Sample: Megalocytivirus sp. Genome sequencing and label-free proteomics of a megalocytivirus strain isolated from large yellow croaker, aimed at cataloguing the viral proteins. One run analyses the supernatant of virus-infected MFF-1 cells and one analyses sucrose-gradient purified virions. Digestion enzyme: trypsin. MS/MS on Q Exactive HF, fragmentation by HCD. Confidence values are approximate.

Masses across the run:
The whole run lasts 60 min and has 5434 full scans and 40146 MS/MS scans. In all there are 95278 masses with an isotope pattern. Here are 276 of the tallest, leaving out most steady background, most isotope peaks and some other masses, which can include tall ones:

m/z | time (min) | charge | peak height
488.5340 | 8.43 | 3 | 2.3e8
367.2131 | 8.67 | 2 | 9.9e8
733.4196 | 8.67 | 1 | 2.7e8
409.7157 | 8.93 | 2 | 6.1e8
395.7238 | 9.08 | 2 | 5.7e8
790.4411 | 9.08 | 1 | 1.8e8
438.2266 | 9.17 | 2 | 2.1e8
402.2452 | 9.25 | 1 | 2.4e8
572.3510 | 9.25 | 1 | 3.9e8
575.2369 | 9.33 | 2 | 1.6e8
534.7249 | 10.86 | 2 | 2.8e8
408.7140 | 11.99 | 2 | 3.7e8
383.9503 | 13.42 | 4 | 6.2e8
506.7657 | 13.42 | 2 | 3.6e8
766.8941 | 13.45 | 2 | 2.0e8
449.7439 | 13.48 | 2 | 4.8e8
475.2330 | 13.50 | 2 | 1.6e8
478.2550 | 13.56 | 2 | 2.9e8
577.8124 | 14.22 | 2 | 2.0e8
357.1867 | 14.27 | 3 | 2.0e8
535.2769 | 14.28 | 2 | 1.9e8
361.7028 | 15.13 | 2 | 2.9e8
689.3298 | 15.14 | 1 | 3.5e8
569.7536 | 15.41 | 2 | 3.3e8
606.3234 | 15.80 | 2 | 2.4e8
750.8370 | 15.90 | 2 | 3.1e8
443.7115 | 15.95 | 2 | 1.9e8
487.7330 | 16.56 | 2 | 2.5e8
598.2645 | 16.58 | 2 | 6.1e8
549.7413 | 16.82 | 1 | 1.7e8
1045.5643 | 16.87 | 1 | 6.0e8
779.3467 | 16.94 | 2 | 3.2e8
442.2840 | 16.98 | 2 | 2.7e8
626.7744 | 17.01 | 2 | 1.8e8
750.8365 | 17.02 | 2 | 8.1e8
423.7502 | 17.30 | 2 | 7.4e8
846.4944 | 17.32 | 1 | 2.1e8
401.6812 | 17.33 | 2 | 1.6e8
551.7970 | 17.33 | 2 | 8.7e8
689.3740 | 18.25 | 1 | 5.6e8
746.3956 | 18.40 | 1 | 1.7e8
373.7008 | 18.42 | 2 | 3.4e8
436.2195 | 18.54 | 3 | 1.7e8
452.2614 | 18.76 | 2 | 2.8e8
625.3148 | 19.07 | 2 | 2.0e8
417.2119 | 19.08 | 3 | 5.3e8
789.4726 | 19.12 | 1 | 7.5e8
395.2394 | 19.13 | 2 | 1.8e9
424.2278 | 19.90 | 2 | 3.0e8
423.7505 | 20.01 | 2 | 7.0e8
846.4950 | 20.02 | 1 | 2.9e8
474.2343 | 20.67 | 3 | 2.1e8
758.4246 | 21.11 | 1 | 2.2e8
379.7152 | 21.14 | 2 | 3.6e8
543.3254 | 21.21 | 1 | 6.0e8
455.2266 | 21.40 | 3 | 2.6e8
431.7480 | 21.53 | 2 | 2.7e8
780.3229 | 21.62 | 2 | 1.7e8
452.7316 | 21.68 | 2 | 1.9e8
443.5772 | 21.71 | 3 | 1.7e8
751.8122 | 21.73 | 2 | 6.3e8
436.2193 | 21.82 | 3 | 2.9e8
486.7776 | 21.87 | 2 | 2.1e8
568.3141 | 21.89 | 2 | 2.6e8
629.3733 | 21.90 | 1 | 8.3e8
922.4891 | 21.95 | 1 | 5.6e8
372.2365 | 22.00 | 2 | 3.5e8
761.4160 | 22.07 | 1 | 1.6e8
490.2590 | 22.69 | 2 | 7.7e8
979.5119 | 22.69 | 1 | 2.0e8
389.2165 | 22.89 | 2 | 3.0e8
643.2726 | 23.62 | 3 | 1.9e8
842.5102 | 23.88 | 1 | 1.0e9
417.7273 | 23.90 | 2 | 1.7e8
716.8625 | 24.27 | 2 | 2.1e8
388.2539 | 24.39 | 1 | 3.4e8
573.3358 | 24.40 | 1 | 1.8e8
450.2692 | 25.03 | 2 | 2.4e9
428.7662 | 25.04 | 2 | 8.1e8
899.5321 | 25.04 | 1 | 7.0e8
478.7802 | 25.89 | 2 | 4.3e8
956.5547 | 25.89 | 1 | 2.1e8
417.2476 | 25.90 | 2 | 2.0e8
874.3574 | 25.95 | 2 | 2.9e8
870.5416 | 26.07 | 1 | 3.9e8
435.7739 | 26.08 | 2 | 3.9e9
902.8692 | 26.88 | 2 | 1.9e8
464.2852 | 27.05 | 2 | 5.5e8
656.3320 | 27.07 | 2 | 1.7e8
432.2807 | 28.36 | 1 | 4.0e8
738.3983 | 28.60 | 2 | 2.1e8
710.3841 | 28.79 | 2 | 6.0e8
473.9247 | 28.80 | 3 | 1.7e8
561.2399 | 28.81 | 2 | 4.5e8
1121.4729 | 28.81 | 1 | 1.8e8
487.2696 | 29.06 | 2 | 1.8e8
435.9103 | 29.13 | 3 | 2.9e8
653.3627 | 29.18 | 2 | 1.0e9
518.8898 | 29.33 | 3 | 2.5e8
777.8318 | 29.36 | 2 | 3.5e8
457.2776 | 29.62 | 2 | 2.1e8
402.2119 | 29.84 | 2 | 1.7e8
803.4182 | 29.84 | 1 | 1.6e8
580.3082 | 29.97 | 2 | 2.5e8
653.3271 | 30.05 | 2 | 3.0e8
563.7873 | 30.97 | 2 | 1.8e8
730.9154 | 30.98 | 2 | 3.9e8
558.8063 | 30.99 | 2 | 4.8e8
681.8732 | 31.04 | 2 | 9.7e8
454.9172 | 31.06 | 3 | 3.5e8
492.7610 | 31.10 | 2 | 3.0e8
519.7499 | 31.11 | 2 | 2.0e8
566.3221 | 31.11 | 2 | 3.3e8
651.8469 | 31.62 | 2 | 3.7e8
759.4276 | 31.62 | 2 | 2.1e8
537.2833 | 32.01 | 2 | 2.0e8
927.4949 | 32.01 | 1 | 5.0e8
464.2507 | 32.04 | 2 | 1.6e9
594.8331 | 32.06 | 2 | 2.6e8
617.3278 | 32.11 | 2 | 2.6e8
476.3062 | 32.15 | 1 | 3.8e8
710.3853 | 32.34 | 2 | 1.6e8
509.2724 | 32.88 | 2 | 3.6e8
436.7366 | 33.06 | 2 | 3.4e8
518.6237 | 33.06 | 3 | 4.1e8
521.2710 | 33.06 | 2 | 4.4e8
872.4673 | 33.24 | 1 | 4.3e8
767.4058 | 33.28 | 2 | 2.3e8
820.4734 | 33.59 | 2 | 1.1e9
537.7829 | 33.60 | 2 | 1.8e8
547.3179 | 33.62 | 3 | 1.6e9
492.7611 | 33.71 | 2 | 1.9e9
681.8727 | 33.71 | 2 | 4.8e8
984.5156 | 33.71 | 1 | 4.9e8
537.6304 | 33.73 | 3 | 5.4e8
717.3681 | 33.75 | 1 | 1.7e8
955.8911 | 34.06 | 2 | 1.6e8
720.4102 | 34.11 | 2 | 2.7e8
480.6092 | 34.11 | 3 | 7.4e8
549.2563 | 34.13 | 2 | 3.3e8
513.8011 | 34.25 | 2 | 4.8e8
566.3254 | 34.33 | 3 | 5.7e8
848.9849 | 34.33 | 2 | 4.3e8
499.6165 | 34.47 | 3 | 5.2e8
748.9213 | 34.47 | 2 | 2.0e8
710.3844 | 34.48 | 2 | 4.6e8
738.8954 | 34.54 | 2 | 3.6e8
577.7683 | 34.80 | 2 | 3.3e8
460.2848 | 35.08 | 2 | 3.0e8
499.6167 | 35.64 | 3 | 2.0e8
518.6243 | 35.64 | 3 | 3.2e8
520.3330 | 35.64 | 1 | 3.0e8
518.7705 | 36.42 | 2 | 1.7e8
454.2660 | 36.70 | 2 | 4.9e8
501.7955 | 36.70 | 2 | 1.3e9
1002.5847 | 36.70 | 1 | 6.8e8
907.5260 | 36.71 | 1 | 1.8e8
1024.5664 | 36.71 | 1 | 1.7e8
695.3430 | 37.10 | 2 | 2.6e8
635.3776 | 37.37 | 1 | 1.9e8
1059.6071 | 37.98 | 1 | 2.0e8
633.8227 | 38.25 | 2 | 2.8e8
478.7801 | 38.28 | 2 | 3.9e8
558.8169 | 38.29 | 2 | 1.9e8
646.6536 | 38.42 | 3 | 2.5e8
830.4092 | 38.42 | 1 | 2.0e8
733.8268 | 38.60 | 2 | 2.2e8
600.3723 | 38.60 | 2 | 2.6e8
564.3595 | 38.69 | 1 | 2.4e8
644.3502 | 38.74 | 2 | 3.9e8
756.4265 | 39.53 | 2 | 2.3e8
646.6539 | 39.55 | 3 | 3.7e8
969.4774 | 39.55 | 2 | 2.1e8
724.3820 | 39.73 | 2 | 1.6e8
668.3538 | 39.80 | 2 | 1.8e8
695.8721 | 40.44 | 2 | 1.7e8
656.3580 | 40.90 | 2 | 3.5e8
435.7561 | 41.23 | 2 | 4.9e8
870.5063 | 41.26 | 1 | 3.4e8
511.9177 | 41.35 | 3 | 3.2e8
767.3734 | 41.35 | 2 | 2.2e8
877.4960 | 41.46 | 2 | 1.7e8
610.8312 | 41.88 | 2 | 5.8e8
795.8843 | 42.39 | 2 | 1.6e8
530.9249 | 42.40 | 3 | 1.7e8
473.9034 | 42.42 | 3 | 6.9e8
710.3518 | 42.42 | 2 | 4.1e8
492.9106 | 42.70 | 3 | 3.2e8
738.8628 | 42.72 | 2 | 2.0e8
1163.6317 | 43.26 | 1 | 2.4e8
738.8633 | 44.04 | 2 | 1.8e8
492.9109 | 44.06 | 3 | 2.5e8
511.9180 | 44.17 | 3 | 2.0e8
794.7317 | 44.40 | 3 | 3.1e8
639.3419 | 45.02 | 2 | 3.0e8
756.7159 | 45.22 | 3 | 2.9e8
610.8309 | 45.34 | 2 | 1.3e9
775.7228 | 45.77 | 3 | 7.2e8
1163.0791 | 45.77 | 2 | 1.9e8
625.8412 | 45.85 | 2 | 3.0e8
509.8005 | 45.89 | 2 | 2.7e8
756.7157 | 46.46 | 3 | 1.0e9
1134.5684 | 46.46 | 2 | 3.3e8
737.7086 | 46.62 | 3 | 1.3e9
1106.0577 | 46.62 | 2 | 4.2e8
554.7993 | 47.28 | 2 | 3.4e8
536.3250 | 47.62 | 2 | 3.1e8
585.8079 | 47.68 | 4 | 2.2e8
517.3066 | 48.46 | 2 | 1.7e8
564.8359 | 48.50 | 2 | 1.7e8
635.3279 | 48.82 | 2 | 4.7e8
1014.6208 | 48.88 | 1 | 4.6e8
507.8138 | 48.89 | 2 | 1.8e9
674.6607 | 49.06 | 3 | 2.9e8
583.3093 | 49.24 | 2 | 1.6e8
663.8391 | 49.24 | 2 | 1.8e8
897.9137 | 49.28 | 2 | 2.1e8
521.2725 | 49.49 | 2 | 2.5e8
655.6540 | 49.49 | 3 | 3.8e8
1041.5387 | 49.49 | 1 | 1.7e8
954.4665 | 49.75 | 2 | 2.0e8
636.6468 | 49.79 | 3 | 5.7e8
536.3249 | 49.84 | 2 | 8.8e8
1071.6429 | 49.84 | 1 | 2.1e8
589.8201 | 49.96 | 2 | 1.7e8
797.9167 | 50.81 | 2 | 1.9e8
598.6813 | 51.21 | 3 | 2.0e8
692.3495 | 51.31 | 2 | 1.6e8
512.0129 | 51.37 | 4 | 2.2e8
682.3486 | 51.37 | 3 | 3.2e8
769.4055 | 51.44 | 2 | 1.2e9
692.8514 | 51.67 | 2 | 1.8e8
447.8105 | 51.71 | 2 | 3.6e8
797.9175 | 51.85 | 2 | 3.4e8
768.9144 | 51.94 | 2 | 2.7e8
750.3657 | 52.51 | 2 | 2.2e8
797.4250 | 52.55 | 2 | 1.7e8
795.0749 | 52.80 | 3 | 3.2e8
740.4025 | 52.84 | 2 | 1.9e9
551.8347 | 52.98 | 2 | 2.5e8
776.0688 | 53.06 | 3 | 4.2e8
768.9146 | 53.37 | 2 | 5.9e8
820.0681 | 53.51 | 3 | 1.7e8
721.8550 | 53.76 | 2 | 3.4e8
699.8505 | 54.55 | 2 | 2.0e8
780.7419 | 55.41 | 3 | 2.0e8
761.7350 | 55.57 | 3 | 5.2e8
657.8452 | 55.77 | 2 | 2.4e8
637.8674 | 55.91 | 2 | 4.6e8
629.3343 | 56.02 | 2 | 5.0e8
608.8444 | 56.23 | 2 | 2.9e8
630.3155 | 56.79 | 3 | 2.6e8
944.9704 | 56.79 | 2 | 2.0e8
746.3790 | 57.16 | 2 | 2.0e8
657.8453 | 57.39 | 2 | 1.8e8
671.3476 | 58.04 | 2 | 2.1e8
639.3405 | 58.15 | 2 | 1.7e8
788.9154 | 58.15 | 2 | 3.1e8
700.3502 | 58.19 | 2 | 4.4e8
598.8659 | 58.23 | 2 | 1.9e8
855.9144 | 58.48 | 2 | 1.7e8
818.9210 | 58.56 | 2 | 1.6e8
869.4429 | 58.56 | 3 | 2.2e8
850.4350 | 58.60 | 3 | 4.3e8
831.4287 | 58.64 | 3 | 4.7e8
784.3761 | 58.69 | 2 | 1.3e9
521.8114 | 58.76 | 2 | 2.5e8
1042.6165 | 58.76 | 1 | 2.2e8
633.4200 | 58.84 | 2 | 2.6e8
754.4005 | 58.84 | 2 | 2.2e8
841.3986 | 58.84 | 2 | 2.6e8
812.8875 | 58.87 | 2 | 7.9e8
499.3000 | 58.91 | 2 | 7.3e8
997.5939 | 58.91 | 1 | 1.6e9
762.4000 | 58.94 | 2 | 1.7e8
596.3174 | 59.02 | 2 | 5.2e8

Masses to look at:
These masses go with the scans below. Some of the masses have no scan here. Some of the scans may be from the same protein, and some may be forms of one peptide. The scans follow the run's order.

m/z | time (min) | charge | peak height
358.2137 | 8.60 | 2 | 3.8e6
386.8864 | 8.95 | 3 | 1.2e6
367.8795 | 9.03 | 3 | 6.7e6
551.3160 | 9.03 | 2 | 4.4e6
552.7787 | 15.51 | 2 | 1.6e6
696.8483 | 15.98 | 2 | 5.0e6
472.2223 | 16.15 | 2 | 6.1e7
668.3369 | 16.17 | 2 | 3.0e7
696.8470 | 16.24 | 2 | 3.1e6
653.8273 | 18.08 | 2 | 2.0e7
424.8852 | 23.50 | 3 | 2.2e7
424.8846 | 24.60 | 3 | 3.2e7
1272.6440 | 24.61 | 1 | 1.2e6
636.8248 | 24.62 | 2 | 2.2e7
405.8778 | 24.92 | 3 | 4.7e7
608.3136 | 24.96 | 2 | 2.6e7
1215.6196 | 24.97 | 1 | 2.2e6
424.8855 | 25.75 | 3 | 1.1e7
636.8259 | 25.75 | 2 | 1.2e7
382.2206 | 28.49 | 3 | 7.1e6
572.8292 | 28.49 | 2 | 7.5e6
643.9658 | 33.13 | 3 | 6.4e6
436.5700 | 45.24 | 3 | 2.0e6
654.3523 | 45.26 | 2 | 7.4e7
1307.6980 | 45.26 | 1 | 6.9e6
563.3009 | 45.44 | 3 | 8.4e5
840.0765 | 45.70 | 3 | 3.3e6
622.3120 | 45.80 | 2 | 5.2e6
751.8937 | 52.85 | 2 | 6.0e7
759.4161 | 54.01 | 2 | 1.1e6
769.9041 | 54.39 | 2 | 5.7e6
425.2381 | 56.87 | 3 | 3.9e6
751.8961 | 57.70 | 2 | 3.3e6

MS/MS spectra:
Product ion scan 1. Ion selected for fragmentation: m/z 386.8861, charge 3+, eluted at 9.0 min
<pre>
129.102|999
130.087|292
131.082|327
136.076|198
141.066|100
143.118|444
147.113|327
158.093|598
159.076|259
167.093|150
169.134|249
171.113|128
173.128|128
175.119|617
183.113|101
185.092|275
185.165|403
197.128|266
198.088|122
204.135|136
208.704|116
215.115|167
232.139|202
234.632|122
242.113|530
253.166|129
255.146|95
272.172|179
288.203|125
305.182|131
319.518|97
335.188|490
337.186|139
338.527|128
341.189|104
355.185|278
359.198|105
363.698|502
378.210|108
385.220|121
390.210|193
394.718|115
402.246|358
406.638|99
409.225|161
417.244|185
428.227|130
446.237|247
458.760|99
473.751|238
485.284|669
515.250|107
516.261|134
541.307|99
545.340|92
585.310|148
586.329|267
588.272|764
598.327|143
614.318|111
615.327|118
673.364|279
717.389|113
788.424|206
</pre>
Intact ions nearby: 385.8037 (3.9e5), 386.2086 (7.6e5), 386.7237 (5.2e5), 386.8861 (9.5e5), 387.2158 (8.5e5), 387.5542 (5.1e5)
Likeliest peptide: VLSAAD[Carbamidomethyl]KGNVK
Match probability: 40%
Next best: anything else (60%)
Fragment matches: 129.102 -> y1-H2O, 130.087 -> y1-NH3, 147.113 -> y1, 185.165 -> a2, 359.198 -> y6²⁺, 394.718 -> y7²⁺, 417.244 -> y4, 473.751 -> y9²⁺, 545.340 -> y5, 614.318 -> b6, 717.389 -> y6, 788.424 -> y7

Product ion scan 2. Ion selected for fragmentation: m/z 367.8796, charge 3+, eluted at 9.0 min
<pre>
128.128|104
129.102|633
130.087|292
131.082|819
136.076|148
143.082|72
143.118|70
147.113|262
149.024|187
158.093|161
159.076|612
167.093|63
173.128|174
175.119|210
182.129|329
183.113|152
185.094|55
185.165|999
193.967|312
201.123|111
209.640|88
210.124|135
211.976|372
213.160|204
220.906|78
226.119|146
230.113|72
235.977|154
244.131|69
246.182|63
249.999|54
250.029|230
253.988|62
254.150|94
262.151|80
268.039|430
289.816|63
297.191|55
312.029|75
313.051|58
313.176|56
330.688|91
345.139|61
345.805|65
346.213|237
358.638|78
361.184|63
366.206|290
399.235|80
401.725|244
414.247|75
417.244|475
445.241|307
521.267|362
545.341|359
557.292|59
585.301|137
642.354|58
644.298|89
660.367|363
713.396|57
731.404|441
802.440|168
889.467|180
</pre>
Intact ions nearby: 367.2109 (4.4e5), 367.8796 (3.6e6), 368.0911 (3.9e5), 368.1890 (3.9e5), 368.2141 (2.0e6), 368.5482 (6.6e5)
Likeliest peptide: VLSAADKGNVK
Match probability: 99%
Fragment matches: 129.102 -> y1-H2O, 130.087 -> y1-NH3, 147.113 -> y1, 185.165 -> a2, 213.160 -> b2, 230.113 -> internal SAA, 246.182 -> y2, 330.688 -> y6²⁺, 345.139 -> internal SAAD, 366.206 -> y7²⁺, 399.235 -> y4-H2O, 401.725 -> y8²⁺, 417.244 -> y4, 445.241 -> y9²⁺, 545.341 -> y5, 557.292 -> b6, 642.354 -> y6-H2O, 660.367 -> y6, 713.396 -> y7-H2O, 731.404 -> y7, 802.440 -> y8, 889.467 -> y9

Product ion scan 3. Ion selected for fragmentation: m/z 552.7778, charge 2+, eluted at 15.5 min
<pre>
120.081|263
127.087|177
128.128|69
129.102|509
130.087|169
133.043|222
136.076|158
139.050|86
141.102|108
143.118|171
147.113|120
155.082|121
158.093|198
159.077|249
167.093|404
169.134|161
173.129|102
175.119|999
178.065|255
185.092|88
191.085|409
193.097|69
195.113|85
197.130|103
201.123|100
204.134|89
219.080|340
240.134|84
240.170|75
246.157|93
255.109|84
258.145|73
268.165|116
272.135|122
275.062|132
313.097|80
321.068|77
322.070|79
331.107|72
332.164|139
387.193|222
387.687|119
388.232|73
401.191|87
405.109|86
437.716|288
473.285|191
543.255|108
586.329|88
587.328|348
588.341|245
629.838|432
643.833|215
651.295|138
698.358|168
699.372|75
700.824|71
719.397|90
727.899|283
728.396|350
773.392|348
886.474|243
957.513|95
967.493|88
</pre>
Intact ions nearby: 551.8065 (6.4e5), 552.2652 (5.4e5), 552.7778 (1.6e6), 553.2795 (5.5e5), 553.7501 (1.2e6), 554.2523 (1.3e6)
Likeliest peptide: M[Oxidation]ALE[Carbamidomethyl]NGGLAR
Match probability: 90%
Fragment matches: 155.082 -> b2-CH4SO, 158.093 -> y1-NH3, 175.119 -> y1, 191.085 -> a2, 219.080 -> b2, 246.157 -> y2, 268.165 -> b3-CH4SO, 332.164 -> b3, 473.285 -> y5, 587.328 -> y6, 773.392 -> y7, 886.474 -> y8, 957.513 -> y9

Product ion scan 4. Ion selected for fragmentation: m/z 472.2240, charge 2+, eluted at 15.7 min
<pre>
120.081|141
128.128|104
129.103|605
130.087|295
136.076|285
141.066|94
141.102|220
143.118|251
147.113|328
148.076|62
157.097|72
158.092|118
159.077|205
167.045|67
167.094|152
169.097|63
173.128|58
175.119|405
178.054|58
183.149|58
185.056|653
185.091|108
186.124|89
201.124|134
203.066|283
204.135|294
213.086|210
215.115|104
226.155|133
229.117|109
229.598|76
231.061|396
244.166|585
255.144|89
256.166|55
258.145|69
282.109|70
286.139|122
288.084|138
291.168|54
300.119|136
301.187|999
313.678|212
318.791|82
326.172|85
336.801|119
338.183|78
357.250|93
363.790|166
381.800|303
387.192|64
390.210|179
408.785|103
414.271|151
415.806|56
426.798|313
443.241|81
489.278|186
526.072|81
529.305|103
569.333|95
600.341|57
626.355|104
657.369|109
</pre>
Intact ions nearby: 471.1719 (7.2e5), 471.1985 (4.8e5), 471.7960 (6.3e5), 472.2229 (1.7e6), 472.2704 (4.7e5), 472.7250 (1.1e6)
Likeliest peptide: DDSPD[Carbamidomethyl]LPK
Match probability: 65%
Next best: anything else (35%)
Fragment matches: 129.103 -> y1-H2O, 130.087 -> y1-NH3, 147.113 -> y1, 203.066 -> a2, 226.155 -> y2-H2O, 231.061 -> b2, 244.166 -> y2, 282.109 -> internal DSP-H2O, 300.119 -> internal DSP, 313.678 -> y5²⁺, 357.250 -> y3, 626.355 -> y5

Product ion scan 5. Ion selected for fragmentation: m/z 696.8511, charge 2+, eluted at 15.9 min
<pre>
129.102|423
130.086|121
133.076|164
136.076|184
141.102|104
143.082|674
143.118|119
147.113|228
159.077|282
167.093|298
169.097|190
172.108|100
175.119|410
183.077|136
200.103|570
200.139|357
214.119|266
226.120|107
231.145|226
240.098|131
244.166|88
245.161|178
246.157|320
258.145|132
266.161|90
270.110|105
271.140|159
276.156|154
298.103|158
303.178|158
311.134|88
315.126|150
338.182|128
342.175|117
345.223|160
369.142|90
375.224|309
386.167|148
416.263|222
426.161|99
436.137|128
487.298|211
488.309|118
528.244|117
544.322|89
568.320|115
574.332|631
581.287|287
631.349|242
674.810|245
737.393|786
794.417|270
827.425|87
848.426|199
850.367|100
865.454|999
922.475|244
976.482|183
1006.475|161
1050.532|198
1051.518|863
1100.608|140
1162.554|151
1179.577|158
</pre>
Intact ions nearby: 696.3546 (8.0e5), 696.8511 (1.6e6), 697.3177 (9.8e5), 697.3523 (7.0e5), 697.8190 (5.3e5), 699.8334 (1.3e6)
Likeliest peptide: AAAQE[Carbamidomethyl]QYSAAVAR
Match probability: 90%
Fragment matches: 136.076 -> Imm-Y, 143.082 -> b2, 159.077 -> internal SA, 172.108 -> internal AQ-CO, 175.119 -> y1, 200.103 -> internal AQ, 214.119 -> b3, 246.157 -> y2, 271.140 -> internal AAQ, 342.175 -> b4, 345.223 -> y3, 386.167 -> internal AQE[Carbamidomethyl], 416.263 -> y4, 487.298 -> y5, 528.244 -> b5, 574.332 -> y6, 581.287 -> y10-H2O²⁺, 737.393 -> y7, 848.426 -> y8-NH3, 865.454 -> y8, 1051.518 -> y9, 1162.554 -> y10-NH3, 1179.577 -> y10

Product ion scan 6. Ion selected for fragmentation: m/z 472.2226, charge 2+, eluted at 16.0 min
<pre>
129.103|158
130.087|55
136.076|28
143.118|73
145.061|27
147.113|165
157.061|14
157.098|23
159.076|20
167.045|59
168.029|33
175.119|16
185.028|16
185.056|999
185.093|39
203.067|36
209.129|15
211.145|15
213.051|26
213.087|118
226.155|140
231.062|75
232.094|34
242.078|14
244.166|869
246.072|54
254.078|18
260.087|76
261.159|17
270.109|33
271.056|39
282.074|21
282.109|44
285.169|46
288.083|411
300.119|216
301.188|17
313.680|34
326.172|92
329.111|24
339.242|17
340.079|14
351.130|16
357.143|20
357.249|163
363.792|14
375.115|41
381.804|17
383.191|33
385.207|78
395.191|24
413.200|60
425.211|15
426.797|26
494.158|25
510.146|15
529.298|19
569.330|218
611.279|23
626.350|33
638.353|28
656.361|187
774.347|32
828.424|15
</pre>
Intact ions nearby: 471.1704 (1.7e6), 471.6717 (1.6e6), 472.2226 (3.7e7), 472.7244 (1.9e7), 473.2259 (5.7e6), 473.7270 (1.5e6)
Likeliest peptide: DD[Carbamidomethyl]SPDLPK
Match probability: 40%
Next best: [Carbamidomethyl]-DDSPDLPK (20%); D[Carbamidomethyl]DSPDLPK (10%); anything else (30%)
The site of the modification is ambiguous.
Fragment matches (best match): 129.103 -> y1-H2O, 130.087 -> y1-NH3, 147.113 -> y1, 157.098 -> internal SP-CO, 185.093 -> internal SP, 211.145 -> internal LP, 213.087 -> internal PD, 226.155 -> y2-H2O, 244.166 -> y2, 260.087 -> a2, 282.109 -> internal SPD-H2O, 285.169 -> y5²⁺, 288.083 -> b2, 300.119 -> internal SPD, 326.172 -> internal PDL, 339.242 -> y3-H2O, 357.143 -> internal D[Carbamidomethyl]SP, 357.249 -> y3, 375.115 -> b3, 413.200 -> internal SPDL, 569.330 -> y5, 638.353 -> y6-H2O, 656.361 -> y6

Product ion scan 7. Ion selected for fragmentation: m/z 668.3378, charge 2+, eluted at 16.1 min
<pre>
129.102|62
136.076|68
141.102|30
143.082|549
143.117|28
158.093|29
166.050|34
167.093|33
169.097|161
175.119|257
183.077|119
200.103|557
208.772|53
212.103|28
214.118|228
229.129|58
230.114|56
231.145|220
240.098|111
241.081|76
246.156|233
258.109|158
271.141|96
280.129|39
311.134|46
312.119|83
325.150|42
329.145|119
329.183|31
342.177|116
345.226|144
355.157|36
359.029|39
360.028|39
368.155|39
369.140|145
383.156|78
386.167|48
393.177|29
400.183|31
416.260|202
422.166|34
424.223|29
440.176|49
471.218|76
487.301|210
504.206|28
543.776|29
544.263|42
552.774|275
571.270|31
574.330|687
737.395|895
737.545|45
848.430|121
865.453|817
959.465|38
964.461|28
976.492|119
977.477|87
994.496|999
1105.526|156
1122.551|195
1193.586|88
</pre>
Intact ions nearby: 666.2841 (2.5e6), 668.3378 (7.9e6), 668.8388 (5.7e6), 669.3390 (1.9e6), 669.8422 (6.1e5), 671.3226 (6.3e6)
Against scan 5, this peptide measures about 57.03 Da lighter. Recurring here: that scan's y1, y2, y3, y4, y5, y6, y7 and y8. Shifted by that mass: that scan's b5 to 471.218, y9 to 994.496, y10 to 1122.551.
Likeliest peptide: AAAQEQYSAAVAR
Match probability: 99%
Fragment matches: 136.076 -> Imm-Y, 143.082 -> b2, 158.093 -> y1-NH3, 175.119 -> y1, 200.103 -> internal AQ, 212.103 -> internal SAA-H2O, 214.118 -> b3, 229.129 -> y2-NH3, 230.114 -> internal SAA, 240.098 -> internal QE-H2O, 246.156 -> y2, 258.109 -> internal QE, 271.141 -> internal AAQ, 311.134 -> internal AQE-H2O, 325.150 -> b4-NH3, 329.145 -> internal AQE, 329.183 -> internal SAAV, 342.177 -> b4, 345.226 -> y3, 368.155 -> internal QEQ-H2O, 386.167 -> internal QEQ, 393.177 -> internal YSAA, 400.183 -> internal AAQE, 416.260 -> y4, 424.223 -> y8-H2O²⁺, 471.218 -> b5, 487.301 -> y5, 552.774 -> y10-H2O²⁺, 574.330 -> y6, 737.395 -> y7, 848.430 -> y8-NH3, 865.453 -> y8, 976.492 -> y9-H2O, 977.477 -> y9-NH3, 994.496 -> y9, 1105.526 -> y10-NH3, 1122.551 -> y10, 1193.586 -> y11

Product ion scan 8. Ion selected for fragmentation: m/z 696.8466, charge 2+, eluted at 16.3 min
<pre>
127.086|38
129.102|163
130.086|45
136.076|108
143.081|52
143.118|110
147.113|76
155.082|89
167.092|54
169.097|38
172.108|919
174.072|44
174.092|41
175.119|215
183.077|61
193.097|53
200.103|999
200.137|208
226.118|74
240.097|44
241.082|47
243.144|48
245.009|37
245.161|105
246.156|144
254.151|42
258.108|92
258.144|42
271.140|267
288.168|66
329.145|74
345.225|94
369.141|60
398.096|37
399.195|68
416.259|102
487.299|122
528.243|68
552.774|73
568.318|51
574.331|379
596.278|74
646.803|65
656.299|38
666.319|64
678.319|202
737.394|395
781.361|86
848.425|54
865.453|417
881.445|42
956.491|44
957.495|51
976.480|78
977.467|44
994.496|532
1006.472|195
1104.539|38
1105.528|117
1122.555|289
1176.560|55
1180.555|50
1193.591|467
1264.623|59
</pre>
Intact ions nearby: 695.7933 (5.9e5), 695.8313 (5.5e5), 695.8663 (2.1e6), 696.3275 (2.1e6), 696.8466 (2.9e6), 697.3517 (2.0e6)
The same precursor as scan 5 and at about the same time. A modification may sit on another residue here, which would move the fragments between the two sites. The peaks in common include scan 5's y1, y2, y3, y4, y5, y6, y7 and y8.
Likeliest peptide: [Carbamidomethyl]-AAAQEQYSAAVAR
Match probability: 85%
Next best: anything else (15%)
Fragment matches: 136.076 -> Imm-Y, 143.081 -> internal AA, 172.108 -> a2, 175.119 -> y1, 200.103 -> b2, 240.097 -> internal QE-H2O, 243.144 -> a3, 246.156 -> y2, 258.108 -> internal QE, 271.140 -> b3, 329.145 -> internal AQE, 345.225 -> y3, 399.195 -> b4, 416.259 -> y4, 487.299 -> y5, 528.243 -> b5, 552.774 -> y10-H2O²⁺, 574.331 -> y6, 656.299 -> b6, 737.394 -> y7, 848.425 -> y8-NH3, 865.453 -> y8, 976.480 -> y9-H2O, 977.467 -> y9-NH3, 994.496 -> y9, 1104.539 -> y10-H2O, 1105.528 -> y10-NH3, 1122.555 -> y10, 1176.560 -> y11-NH3, 1193.591 -> y11, 1264.623 -> y12

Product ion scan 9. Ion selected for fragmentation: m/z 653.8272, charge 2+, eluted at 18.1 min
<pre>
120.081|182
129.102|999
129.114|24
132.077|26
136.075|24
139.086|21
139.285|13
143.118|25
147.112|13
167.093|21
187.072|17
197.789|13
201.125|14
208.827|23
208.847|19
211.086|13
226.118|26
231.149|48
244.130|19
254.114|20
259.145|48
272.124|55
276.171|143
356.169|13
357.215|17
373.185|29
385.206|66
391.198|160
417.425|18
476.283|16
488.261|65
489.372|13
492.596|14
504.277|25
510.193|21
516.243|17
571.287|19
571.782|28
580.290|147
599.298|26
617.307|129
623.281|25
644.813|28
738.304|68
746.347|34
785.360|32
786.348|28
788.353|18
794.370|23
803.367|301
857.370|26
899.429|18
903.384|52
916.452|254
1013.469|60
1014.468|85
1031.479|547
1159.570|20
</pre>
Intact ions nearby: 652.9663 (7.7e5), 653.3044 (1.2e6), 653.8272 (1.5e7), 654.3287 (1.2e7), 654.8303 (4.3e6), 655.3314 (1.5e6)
Likeliest peptide: FKDLGEEH[Carbamidomethyl]FK
Match probability: 75%
Next best: anything else (25%)
Fragment matches: 120.081 -> Imm-F, 129.102 -> y1-H2O, 147.112 -> y1, 187.072 -> internal GE, 244.130 -> internal KD, 259.145 -> b2-NH3, 276.171 -> b2, 357.215 -> internal KDL, 373.185 -> b3-H2O, 391.198 -> b3, 476.283 -> a4, 488.261 -> y3, 504.277 -> b4, 510.193 -> internal GEEH[Carbamidomethyl], 516.243 -> y8²⁺, 571.287 -> y9-H2O²⁺, 571.782 -> y9-NH3²⁺, 580.290 -> y9²⁺, 599.298 -> y4-H2O, 617.307 -> y4, 644.813 -> precursor-H2O²⁺, 746.347 -> y5, 785.360 -> y6-H2O, 786.348 -> y6-NH3, 803.367 -> y6, 899.429 -> y7-NH3, 916.452 -> y7, 1013.469 -> b8, 1031.479 -> y8, 1159.570 -> y9

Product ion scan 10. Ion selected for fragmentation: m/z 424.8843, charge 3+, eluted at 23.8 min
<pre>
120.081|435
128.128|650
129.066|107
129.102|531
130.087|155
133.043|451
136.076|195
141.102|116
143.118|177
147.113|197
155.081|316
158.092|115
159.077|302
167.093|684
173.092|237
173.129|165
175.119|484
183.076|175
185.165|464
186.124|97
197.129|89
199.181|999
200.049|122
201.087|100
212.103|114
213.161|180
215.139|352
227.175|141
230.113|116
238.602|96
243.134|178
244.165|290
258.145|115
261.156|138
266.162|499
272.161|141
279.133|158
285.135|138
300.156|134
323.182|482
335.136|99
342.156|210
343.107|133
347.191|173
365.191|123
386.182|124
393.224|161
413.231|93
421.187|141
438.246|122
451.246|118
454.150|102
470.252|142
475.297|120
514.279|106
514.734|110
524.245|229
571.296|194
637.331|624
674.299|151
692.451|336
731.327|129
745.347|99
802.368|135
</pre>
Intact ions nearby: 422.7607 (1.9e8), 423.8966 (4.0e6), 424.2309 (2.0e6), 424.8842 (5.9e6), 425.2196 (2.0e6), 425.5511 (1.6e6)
Likeliest peptide: unidentified

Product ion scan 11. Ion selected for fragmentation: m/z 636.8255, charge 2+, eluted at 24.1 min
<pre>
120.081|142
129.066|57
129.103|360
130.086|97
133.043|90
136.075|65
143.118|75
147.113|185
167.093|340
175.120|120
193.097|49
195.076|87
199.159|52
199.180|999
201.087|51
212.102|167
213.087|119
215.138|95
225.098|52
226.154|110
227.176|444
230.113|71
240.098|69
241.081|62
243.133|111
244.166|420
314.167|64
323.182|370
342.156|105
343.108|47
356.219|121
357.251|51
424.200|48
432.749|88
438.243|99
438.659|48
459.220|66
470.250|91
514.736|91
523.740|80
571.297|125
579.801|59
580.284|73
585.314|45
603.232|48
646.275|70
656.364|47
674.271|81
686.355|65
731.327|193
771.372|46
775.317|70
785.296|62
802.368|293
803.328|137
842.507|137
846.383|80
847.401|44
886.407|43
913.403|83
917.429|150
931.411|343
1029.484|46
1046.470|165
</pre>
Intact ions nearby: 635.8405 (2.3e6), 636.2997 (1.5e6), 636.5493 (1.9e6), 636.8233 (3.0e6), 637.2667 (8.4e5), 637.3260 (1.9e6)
Likeliest peptide: LLEAC[Carbamidomethyl]TFH[Carbamidomethyl]KP
Match probability: 90%
Fragment matches: 120.081 -> Imm-F, 133.043 -> Imm-C(cam), 199.180 -> a2, 226.154 -> y2-H2O, 227.176 -> b2, 244.166 -> y2, 356.219 -> b3, 438.243 -> y3, 459.220 -> y7²⁺, 470.250 -> internal FH[Carbamidomethyl]K, 514.736 -> y8-H2O²⁺, 523.740 -> y8²⁺, 571.297 -> internal TFH[Carbamidomethyl]K, 580.284 -> y9²⁺, 585.314 -> y4, 603.232 -> internal C[Carbamidomethyl]TFH[Carbamidomethyl], 686.355 -> y5, 846.383 -> y6, 917.429 -> y7, 1029.484 -> b8, 1046.470 -> y8

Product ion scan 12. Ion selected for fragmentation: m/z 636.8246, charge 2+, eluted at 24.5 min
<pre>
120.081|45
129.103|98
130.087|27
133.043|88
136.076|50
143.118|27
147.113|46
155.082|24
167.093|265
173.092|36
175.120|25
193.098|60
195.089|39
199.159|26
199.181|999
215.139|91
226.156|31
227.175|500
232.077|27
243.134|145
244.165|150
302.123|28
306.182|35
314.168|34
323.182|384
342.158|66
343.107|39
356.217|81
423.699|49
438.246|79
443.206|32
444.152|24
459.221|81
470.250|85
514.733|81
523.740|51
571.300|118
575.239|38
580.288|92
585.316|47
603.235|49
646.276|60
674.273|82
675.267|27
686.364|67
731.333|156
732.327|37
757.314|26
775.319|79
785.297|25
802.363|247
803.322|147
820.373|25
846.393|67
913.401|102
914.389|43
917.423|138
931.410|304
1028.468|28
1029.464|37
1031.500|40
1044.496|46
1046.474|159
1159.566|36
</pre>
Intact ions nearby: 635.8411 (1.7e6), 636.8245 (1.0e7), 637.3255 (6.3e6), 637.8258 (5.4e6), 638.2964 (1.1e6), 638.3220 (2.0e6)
Same precursor as scan 11 and at about the same time. Recurring here: that scan's y4, y5, y6, y7, y7²⁺, y8, y8²⁺ and y9²⁺.
Likeliest peptide: LLEAC[Carbamidomethyl]TFH[Carbamidomethyl]KP
Match probability: 75%
Next best: anything else (25%)
Fragment matches: 120.081 -> Imm-F, 133.043 -> Imm-C(cam), 199.181 -> a2, 215.139 -> internal LE-CO, 226.156 -> y2-H2O, 227.175 -> b2, 232.077 -> internal AC[Carbamidomethyl], 243.134 -> internal LE, 244.165 -> y2, 323.182 -> internal H[Carbamidomethyl]K, 342.158 -> internal FH[Carbamidomethyl], 356.217 -> b3, 423.699 -> y6²⁺, 438.246 -> y3, 443.206 -> internal TFH[Carbamidomethyl], 459.221 -> y7²⁺, 470.250 -> internal FH[Carbamidomethyl]K, 514.733 -> y8-H2O²⁺, 523.740 -> y8²⁺, 571.300 -> internal TFH[Carbamidomethyl]K, 580.288 -> y9²⁺, 585.316 -> y4, 603.235 -> internal C[Carbamidomethyl]TFH[Carbamidomethyl], 686.364 -> y5, 846.393 -> y6, 917.423 -> y7, 1028.468 -> y8-H2O, 1029.464 -> b8, 1046.474 -> y8, 1159.566 -> y9

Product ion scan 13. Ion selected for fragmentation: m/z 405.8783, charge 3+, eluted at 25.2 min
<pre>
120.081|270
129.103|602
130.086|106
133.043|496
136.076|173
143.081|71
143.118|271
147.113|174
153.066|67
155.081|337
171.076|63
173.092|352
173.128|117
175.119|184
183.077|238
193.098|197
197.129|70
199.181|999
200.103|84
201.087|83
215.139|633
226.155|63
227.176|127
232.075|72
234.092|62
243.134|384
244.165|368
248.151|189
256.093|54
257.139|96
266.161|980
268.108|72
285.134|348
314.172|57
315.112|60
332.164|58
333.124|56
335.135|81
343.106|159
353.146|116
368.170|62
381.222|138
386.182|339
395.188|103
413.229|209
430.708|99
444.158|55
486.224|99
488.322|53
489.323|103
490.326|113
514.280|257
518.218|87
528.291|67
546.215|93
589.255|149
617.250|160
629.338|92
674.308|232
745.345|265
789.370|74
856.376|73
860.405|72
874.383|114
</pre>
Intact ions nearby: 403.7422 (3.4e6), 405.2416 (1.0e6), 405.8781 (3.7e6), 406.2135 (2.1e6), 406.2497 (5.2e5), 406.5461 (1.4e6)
Relative to scan 11, the neutral mass is about 57.02 Da lighter. Recurring here: scan 11's b2 and y2. Shifted by that mass: that scan's y3 to 381.222, y4 to 528.291, y5 to 629.338, y6 to 789.370, y7 to 860.405.
Likeliest peptide: LLEAC[Carbamidomethyl]TFHKP
Match probability: 99%
Fragment matches: 120.081 -> Imm-F, 133.043 -> Imm-C(cam), 199.181 -> a2, 226.155 -> y2-H2O, 227.176 -> b2, 244.165 -> y2, 314.172 -> internal LEA, 315.112 -> internal AC[Carbamidomethyl]T-H2O, 333.124 -> internal AC[Carbamidomethyl]T, 381.222 -> y3, 386.182 -> y6-H2O²⁺, 395.188 -> y6²⁺, 413.229 -> internal FHK, 430.708 -> y7²⁺, 486.224 -> y8-H2O²⁺, 528.291 -> y4, 546.215 -> internal C[Carbamidomethyl]TFH, 629.338 -> y5, 789.370 -> y6, 860.405 -> y7

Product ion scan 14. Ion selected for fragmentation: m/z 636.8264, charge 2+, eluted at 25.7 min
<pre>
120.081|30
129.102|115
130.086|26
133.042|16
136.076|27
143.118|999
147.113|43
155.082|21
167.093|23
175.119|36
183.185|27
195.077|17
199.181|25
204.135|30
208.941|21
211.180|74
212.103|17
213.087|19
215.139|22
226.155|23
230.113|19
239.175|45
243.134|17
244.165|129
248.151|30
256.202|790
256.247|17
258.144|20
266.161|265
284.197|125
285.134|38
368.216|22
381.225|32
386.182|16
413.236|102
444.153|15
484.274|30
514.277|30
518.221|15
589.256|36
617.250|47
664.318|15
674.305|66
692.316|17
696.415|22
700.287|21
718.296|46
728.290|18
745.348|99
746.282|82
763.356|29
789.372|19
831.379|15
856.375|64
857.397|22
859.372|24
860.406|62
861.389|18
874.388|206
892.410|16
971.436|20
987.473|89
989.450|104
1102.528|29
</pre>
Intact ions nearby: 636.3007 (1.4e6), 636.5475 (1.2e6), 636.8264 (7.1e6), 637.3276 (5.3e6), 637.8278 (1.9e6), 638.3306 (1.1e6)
Against scan 13, the neutral mass is about 57.03 Da heavier. Recurring here: scan 13's y2, y3, y6 and y7. Moved by the same mass: scan 13's b2 to 284.197.
Likeliest peptide: [Carbamidomethyl]-LLEAC[Carbamidomethyl]TFHKP
Match probability: 90%
Fragment matches: 120.081 -> Imm-F, 133.042 -> Imm-C(cam), 143.118 -> a1, 215.139 -> internal LE-CO, 226.155 -> y2-H2O, 243.134 -> internal LE, 244.165 -> y2, 256.202 -> a2, 266.161 -> internal HK, 284.197 -> b2, 285.134 -> internal FH, 381.225 -> y3, 386.182 -> y6-H2O²⁺, 413.236 -> b3, 484.274 -> b4, 514.277 -> internal TFHK, 745.348 -> b6, 789.372 -> y6, 860.406 -> y7, 892.410 -> b7, 971.436 -> y8-H2O, 989.450 -> y8, 1102.528 -> y9

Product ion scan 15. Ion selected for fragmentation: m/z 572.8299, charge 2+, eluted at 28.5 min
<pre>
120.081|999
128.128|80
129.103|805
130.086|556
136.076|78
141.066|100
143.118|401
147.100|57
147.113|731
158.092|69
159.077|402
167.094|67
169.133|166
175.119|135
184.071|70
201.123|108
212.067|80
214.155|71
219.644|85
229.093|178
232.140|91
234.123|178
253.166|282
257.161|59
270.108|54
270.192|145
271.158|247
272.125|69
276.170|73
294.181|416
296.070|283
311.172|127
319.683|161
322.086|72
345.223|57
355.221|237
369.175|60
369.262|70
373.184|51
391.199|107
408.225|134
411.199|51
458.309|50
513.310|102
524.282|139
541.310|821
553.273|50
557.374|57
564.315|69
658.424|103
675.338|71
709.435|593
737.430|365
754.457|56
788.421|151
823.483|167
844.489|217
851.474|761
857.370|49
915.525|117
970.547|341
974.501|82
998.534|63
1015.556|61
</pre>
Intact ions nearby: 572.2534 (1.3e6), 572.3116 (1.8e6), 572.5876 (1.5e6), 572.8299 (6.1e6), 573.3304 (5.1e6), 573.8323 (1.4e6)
Likeliest peptide: LRVD[Carbamidomethyl]PVNFK
Match probability: 90%
Fragment matches: 120.081 -> Imm-F, 129.103 -> y1-H2O, 130.086 -> y1-NH3, 147.113 -> y1, 253.166 -> b2-NH3, 270.108 -> internal D[Carbamidomethyl]P, 270.192 -> b2, 271.158 -> b4²⁺, 272.125 -> internal VD[Carbamidomethyl], 276.170 -> y2-H2O, 294.181 -> y2, 311.172 -> b5-NH3²⁺, 319.683 -> b5²⁺, 369.175 -> internal VD[Carbamidomethyl]P, 369.262 -> b3, 391.199 -> y3-NH3, 408.225 -> y3, 513.310 -> a4, 524.282 -> b4-NH3, 541.310 -> b4, 564.315 -> precursor-NH3²⁺, 709.435 -> a6, 737.430 -> b6, 823.483 -> a7, 851.474 -> b7, 970.547 -> a8, 998.534 -> b8

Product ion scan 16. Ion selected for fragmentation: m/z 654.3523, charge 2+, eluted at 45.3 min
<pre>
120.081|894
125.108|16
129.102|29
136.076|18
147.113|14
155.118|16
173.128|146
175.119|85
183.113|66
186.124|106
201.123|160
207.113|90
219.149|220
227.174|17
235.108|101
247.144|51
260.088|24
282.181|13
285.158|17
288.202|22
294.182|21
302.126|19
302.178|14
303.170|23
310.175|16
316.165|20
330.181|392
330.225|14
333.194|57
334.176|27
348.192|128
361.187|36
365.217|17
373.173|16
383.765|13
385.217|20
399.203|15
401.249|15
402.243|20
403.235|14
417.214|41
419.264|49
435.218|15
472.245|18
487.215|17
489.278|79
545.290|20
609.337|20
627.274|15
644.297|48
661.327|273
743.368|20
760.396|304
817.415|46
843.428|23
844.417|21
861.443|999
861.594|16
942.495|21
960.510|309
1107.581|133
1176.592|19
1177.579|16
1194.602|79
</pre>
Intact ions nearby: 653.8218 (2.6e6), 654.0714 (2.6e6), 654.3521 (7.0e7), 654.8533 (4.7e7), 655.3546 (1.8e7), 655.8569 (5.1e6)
Likeliest peptide: LSFVTVD[Carbamidomethyl]SNLR
Match probability: 90%
Fragment matches: 120.081 -> Imm-F, 173.128 -> a2, 175.119 -> y1, 183.113 -> b2-H2O, 201.123 -> b2, 207.113 -> internal SF-CO, 219.149 -> internal FV-CO, 235.108 -> internal SF, 247.144 -> internal FV, 260.088 -> internal D[Carbamidomethyl]S, 288.202 -> y2, 316.165 -> internal SFV-H2O, 330.181 -> b3-H2O, 334.176 -> internal SFV, 348.192 -> b3, 373.173 -> internal TVD[Carbamidomethyl], 385.217 -> y3-NH3, 402.243 -> y3, 487.215 -> internal D[Carbamidomethyl]SNL, 489.278 -> y4, 545.290 -> y9-H2O²⁺, 644.297 -> y5-NH3, 661.327 -> y5, 743.368 -> y6-NH3, 760.396 -> y6, 843.428 -> y7-H2O, 844.417 -> y7-NH3, 861.443 -> y7, 942.495 -> y8-H2O, 960.510 -> y8, 1107.581 -> y9, 1176.592 -> y10-H2O, 1177.579 -> y10-NH3, 1194.602 -> y10

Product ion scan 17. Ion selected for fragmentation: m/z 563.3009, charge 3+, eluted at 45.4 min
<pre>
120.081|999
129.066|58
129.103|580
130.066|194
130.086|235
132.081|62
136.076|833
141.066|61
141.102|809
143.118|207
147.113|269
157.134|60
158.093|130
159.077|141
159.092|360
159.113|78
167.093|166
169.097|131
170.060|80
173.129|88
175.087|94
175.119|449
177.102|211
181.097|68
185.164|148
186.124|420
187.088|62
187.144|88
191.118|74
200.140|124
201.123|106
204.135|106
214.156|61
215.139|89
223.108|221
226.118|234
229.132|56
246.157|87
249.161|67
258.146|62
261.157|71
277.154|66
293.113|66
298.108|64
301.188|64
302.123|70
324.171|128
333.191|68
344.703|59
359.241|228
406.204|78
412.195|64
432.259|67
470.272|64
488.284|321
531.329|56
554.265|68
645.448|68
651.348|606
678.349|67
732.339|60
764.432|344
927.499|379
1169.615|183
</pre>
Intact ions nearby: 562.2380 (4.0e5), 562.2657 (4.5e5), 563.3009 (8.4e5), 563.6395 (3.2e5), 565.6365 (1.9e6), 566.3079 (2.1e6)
Likeliest peptide: KFWGK[Glutaryl]YLYEIAR
Match probability: 85%
Next best: anything else (15%)
Fragment matches: 120.081 -> Imm-F, 136.076 -> Imm-Y, 158.093 -> y1-NH3, 159.092 -> Imm-W, 175.119 -> y1, 229.132 -> y2-NH3, 246.157 -> y2, 249.161 -> internal YL-CO, 277.154 -> internal YL, 293.113 -> internal YE, 359.241 -> y3, 470.272 -> y4-H2O, 488.284 -> y4, 651.348 -> y5, 764.432 -> y6, 927.499 -> y7, 1169.615 -> y8

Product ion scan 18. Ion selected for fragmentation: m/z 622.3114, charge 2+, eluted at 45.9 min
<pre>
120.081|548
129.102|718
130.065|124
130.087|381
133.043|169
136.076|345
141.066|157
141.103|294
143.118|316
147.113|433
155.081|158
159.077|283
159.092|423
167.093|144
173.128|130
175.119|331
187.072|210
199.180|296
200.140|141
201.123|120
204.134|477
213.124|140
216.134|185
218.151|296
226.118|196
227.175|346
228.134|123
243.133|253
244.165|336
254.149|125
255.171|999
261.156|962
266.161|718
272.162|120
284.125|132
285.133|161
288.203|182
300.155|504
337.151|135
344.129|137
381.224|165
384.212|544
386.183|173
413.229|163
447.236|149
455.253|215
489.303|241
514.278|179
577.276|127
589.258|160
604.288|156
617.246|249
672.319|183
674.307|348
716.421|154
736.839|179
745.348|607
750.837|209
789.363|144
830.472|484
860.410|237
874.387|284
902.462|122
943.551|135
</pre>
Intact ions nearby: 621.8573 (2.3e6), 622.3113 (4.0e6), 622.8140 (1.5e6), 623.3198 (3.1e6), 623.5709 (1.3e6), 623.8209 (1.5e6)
Relative to scan 13, this peptide measures about 28.00 Da heavier. Recurring here: scan 13's y2, y3, y6 and y7. Shifted by that mass: that scan's b2 to 255.171.
Likeliest peptide: [Formyl]-LLEAC[Carbamidomethyl]TFHKP
Match probability: 90%
Fragment matches: 120.081 -> Imm-F, 133.043 -> Imm-C(cam), 227.175 -> a2, 244.165 -> y2, 255.171 -> b2, 381.224 -> y3, 384.212 -> b3, 386.183 -> y6-H2O²⁺, 413.229 -> internal FHK, 455.253 -> b4, 514.278 -> internal TFHK, 789.363 -> y6, 860.410 -> y7

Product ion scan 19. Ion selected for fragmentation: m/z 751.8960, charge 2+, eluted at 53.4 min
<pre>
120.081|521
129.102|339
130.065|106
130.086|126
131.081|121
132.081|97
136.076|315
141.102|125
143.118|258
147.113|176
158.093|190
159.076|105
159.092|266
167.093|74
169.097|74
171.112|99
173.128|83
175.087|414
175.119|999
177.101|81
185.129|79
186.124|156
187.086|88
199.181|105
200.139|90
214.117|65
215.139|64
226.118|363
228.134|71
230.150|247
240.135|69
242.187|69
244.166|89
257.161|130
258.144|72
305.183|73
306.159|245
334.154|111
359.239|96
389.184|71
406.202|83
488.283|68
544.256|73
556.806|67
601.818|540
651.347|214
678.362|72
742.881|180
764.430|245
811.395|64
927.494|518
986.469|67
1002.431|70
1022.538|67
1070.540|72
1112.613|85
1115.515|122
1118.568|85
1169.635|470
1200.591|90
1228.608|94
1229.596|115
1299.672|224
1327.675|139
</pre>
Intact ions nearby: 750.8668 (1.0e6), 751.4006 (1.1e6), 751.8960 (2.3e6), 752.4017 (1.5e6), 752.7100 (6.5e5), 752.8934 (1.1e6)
Relative to scan 17, the neutral mass is about 185.10 Da lighter. Recurring here: that scan's y1, y3, y4, y5, y6 and y7.
Likeliest peptide: FWGK[Carbamidomethyl]YLYEIAR
Match probability: 90%
Fragment matches: 120.081 -> Imm-F, 136.076 -> Imm-Y, 158.093 -> y1-NH3, 159.092 -> Imm-W, 175.119 -> y1, 185.129 -> internal IA, 306.159 -> a2, 334.154 -> b2, 359.239 -> y3, 488.283 -> y4, 556.806 -> y8²⁺, 651.347 -> y5, 678.362 -> y10²⁺, 742.881 -> precursor-H2O²⁺, 764.430 -> y6, 927.494 -> y7, 1112.613 -> y8, 1169.635 -> y9

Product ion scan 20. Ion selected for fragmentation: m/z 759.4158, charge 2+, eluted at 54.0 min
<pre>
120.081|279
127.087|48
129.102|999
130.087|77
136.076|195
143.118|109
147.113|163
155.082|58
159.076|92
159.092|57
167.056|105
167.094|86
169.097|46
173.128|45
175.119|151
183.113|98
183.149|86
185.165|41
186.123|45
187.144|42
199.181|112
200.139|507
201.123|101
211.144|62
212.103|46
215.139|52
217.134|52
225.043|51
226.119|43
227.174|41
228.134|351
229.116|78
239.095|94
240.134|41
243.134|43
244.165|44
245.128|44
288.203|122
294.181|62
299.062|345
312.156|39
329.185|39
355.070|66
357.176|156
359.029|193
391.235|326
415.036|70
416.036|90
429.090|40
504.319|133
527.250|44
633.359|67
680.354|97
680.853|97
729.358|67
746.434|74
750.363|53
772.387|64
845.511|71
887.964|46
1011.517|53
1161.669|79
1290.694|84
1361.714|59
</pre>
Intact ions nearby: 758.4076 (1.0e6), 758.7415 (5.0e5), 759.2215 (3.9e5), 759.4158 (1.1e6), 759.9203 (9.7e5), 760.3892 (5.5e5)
Likeliest peptide: [Carbamidomethyl]-VAESTQVLELPFK
Match probability: 85%
Next best: anything else (15%)
Fragment matches: 120.081 -> Imm-F, 129.102 -> a1, 130.087 -> y1-NH3, 147.113 -> y1, 183.149 -> internal LP-CO, 200.139 -> a2, 211.144 -> internal LP, 215.139 -> internal LE-CO, 217.134 -> internal PF-CO, 228.134 -> b2, 243.134 -> internal LE, 245.128 -> internal PF, 294.181 -> y2, 329.185 -> a3, 357.176 -> b3, 391.235 -> y3, 504.319 -> y4, 527.250 -> b5-H2O, 633.359 -> y5, 746.434 -> y6, 772.387 -> b7, 845.511 -> y7, 1290.694 -> y11, 1361.714 -> y12

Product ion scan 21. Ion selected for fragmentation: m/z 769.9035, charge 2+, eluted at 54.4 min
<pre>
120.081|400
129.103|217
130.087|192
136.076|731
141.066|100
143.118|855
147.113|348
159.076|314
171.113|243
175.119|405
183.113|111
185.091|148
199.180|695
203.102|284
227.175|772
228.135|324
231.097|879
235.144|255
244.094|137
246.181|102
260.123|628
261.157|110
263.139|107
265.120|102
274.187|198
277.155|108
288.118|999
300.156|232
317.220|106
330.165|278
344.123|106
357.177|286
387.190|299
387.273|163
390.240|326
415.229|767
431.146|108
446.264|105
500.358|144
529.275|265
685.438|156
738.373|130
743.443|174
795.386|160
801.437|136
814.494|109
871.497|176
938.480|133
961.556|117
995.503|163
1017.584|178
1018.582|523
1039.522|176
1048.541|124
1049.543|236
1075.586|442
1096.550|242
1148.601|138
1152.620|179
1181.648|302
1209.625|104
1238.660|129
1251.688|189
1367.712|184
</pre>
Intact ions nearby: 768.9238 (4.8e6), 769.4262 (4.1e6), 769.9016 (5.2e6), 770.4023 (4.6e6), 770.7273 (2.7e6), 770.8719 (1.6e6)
Likeliest peptide: [Carbamidomethyl]-TEVLTSLYEEAVK
Match probability: 70%
Next best: TE[Carbamidomethyl]VLTSLYEEAVK (10%); anything else (20%)
The site of the modification is ambiguous.
Fragment matches (best match): 129.103 -> y1-H2O, 130.087 -> y1-NH3, 136.076 -> Imm-Y, 147.113 -> y1, 159.076 -> b1, 246.181 -> y2, 260.123 -> a2, 288.118 -> b2, 300.156 -> internal EAV, 317.220 -> y3, 387.190 -> b3, 446.264 -> y4, 738.373 -> y6, 801.437 -> b7, 938.480 -> y8, 1039.522 -> y9, 1152.620 -> y10, 1251.688 -> y11

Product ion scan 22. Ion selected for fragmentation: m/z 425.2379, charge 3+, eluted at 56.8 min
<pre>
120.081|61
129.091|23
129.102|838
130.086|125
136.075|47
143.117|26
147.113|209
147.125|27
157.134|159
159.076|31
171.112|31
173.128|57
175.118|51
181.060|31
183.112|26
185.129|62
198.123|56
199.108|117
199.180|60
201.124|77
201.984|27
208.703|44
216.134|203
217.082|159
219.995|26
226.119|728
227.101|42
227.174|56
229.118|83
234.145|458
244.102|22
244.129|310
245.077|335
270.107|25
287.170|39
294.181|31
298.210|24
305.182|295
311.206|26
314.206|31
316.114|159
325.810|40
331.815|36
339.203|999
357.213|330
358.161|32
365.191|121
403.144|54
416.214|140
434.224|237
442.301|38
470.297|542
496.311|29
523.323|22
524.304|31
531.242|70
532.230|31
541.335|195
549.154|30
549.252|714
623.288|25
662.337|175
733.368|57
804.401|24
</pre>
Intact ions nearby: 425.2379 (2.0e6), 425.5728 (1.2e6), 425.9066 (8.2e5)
Likeliest peptide: [Carbamidomethyl]-VSILAAIDEASK
Match probability: 75%
Next best: anything else (25%)
Fragment matches: 129.102 -> a1, 130.086 -> y1-NH3, 147.113 -> y1, 157.134 -> internal LA-CO, 159.076 -> internal AS, 173.128 -> internal SI-CO, 183.112 -> internal SI-H2O, 185.129 -> internal LA, 199.180 -> internal IL-CO, 201.124 -> internal SI, 216.134 -> a2, 217.082 -> internal DE-CO, 226.119 -> b2-H2O, 227.174 -> internal IL, 229.118 -> internal ID, 234.145 -> y2, 244.129 -> b2, 245.077 -> internal DE, 287.170 -> y3-H2O, 298.210 -> internal ILA, 305.182 -> y3, 314.206 -> internal SIL, 316.114 -> internal DEA, 339.203 -> b3-H2O, 357.213 -> b3, 358.161 -> internal IDE, 403.144 -> internal DEAS, 416.214 -> y4-H2O, 434.224 -> y4, 442.301 -> a4, 470.297 -> b4, 523.323 -> b5-H2O, 531.242 -> y5-H2O, 532.230 -> y5-NH3, 541.335 -> b5, 549.252 -> y5, 662.337 -> y6, 733.368 -> y7

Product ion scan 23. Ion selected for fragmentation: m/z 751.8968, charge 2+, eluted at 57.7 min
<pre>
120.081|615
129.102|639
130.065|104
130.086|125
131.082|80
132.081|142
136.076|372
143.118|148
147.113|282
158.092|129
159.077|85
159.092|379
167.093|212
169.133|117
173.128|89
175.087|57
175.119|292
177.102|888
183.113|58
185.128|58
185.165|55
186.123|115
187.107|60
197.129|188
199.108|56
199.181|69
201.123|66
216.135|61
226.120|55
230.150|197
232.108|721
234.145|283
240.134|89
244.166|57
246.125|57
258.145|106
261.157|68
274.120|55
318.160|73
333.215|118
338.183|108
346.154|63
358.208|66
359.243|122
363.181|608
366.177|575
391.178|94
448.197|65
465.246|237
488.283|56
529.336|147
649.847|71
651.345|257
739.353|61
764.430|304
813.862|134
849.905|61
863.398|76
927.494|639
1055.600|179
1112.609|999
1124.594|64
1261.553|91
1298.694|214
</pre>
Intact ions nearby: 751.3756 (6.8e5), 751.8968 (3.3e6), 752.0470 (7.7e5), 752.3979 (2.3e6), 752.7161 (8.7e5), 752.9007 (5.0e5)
Same precursor as scan 19, but 4 min later. A modification may sit on another residue here, which would move the fragments between the two sites. Recurring here: scan 19's y1, y3, y4, y5, y6 and y7.
Likeliest peptide: [Carbamidomethyl]-FWGKYLYEIAR
Match probability: 85%
Next best: anything else (15%)
Fragment matches: 120.081 -> Imm-F, 136.076 -> Imm-Y, 158.092 -> y1-NH3, 159.092 -> Imm-W, 175.119 -> y1, 177.102 -> a1, 185.128 -> internal IA, 186.123 -> internal GK, 359.243 -> y3, 363.181 -> a2, 391.178 -> b2, 448.197 -> b3, 488.283 -> y4, 649.847 -> y10²⁺, 651.345 -> y5, 739.353 -> b5, 764.430 -> y6, 927.494 -> y7, 1055.600 -> y8, 1112.609 -> y9, 1298.694 -> y10

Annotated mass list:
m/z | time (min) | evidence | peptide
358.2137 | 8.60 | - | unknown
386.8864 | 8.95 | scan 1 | VLSAAD[Carbamidomethyl]KGNVK (only a guess)
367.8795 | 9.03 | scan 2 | VLSAADKGNVK
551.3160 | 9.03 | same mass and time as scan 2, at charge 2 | VLSAADKGNVK
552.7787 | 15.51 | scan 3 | M[Oxidation]ALE[Carbamidomethyl]NGGLAR
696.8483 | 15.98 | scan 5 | AAAQE[Carbamidomethyl]QYSAAVAR
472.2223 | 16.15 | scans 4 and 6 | DDSPD[Carbamidomethyl]LPK (uncertain)
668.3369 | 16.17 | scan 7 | AAAQEQYSAAVAR
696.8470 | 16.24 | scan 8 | [Carbamidomethyl]-AAAQEQYSAAVAR
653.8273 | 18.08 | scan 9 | FKDLGEEH[Carbamidomethyl]FK (uncertain)
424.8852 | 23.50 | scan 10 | unknown
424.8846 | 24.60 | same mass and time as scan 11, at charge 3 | LLEAC[Carbamidomethyl]TFH[Carbamidomethyl]KP
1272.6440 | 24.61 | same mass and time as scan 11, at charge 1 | LLEAC[Carbamidomethyl]TFH[Carbamidomethyl]KP
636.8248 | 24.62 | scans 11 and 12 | LLEAC[Carbamidomethyl]TFH[Carbamidomethyl]KP
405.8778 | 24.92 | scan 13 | LLEAC[Carbamidomethyl]TFHKP
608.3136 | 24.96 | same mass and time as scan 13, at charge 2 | LLEAC[Carbamidomethyl]TFHKP
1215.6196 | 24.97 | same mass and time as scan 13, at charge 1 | LLEAC[Carbamidomethyl]TFHKP
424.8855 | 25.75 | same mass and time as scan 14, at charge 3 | [Carbamidomethyl]-LLEAC[Carbamidomethyl]TFHKP
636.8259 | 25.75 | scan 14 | [Carbamidomethyl]-LLEAC[Carbamidomethyl]TFHKP
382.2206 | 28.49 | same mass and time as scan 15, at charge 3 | LRVD[Carbamidomethyl]PVNFK
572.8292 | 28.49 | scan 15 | LRVD[Carbamidomethyl]PVNFK
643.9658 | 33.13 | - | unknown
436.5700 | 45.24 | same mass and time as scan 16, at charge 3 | LSFVTVD[Carbamidomethyl]SNLR
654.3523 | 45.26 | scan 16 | LSFVTVD[Carbamidomethyl]SNLR
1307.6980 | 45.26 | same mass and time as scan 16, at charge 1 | LSFVTVD[Carbamidomethyl]SNLR
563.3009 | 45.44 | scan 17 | KFWGK[Glutaryl]YLYEIAR
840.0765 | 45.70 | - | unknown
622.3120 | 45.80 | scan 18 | [Formyl]-LLEAC[Carbamidomethyl]TFHKP
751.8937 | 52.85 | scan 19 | FWGK[Carbamidomethyl]YLYEIAR
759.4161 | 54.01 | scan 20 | [Carbamidomethyl]-VAESTQVLELPFK
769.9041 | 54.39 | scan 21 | [Carbamidomethyl]-TEVLTSLYEEAVK (uncertain)
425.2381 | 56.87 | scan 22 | [Carbamidomethyl]-VSILAAIDEASK (uncertain)
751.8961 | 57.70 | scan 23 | [Carbamidomethyl]-FWGKYLYEIAR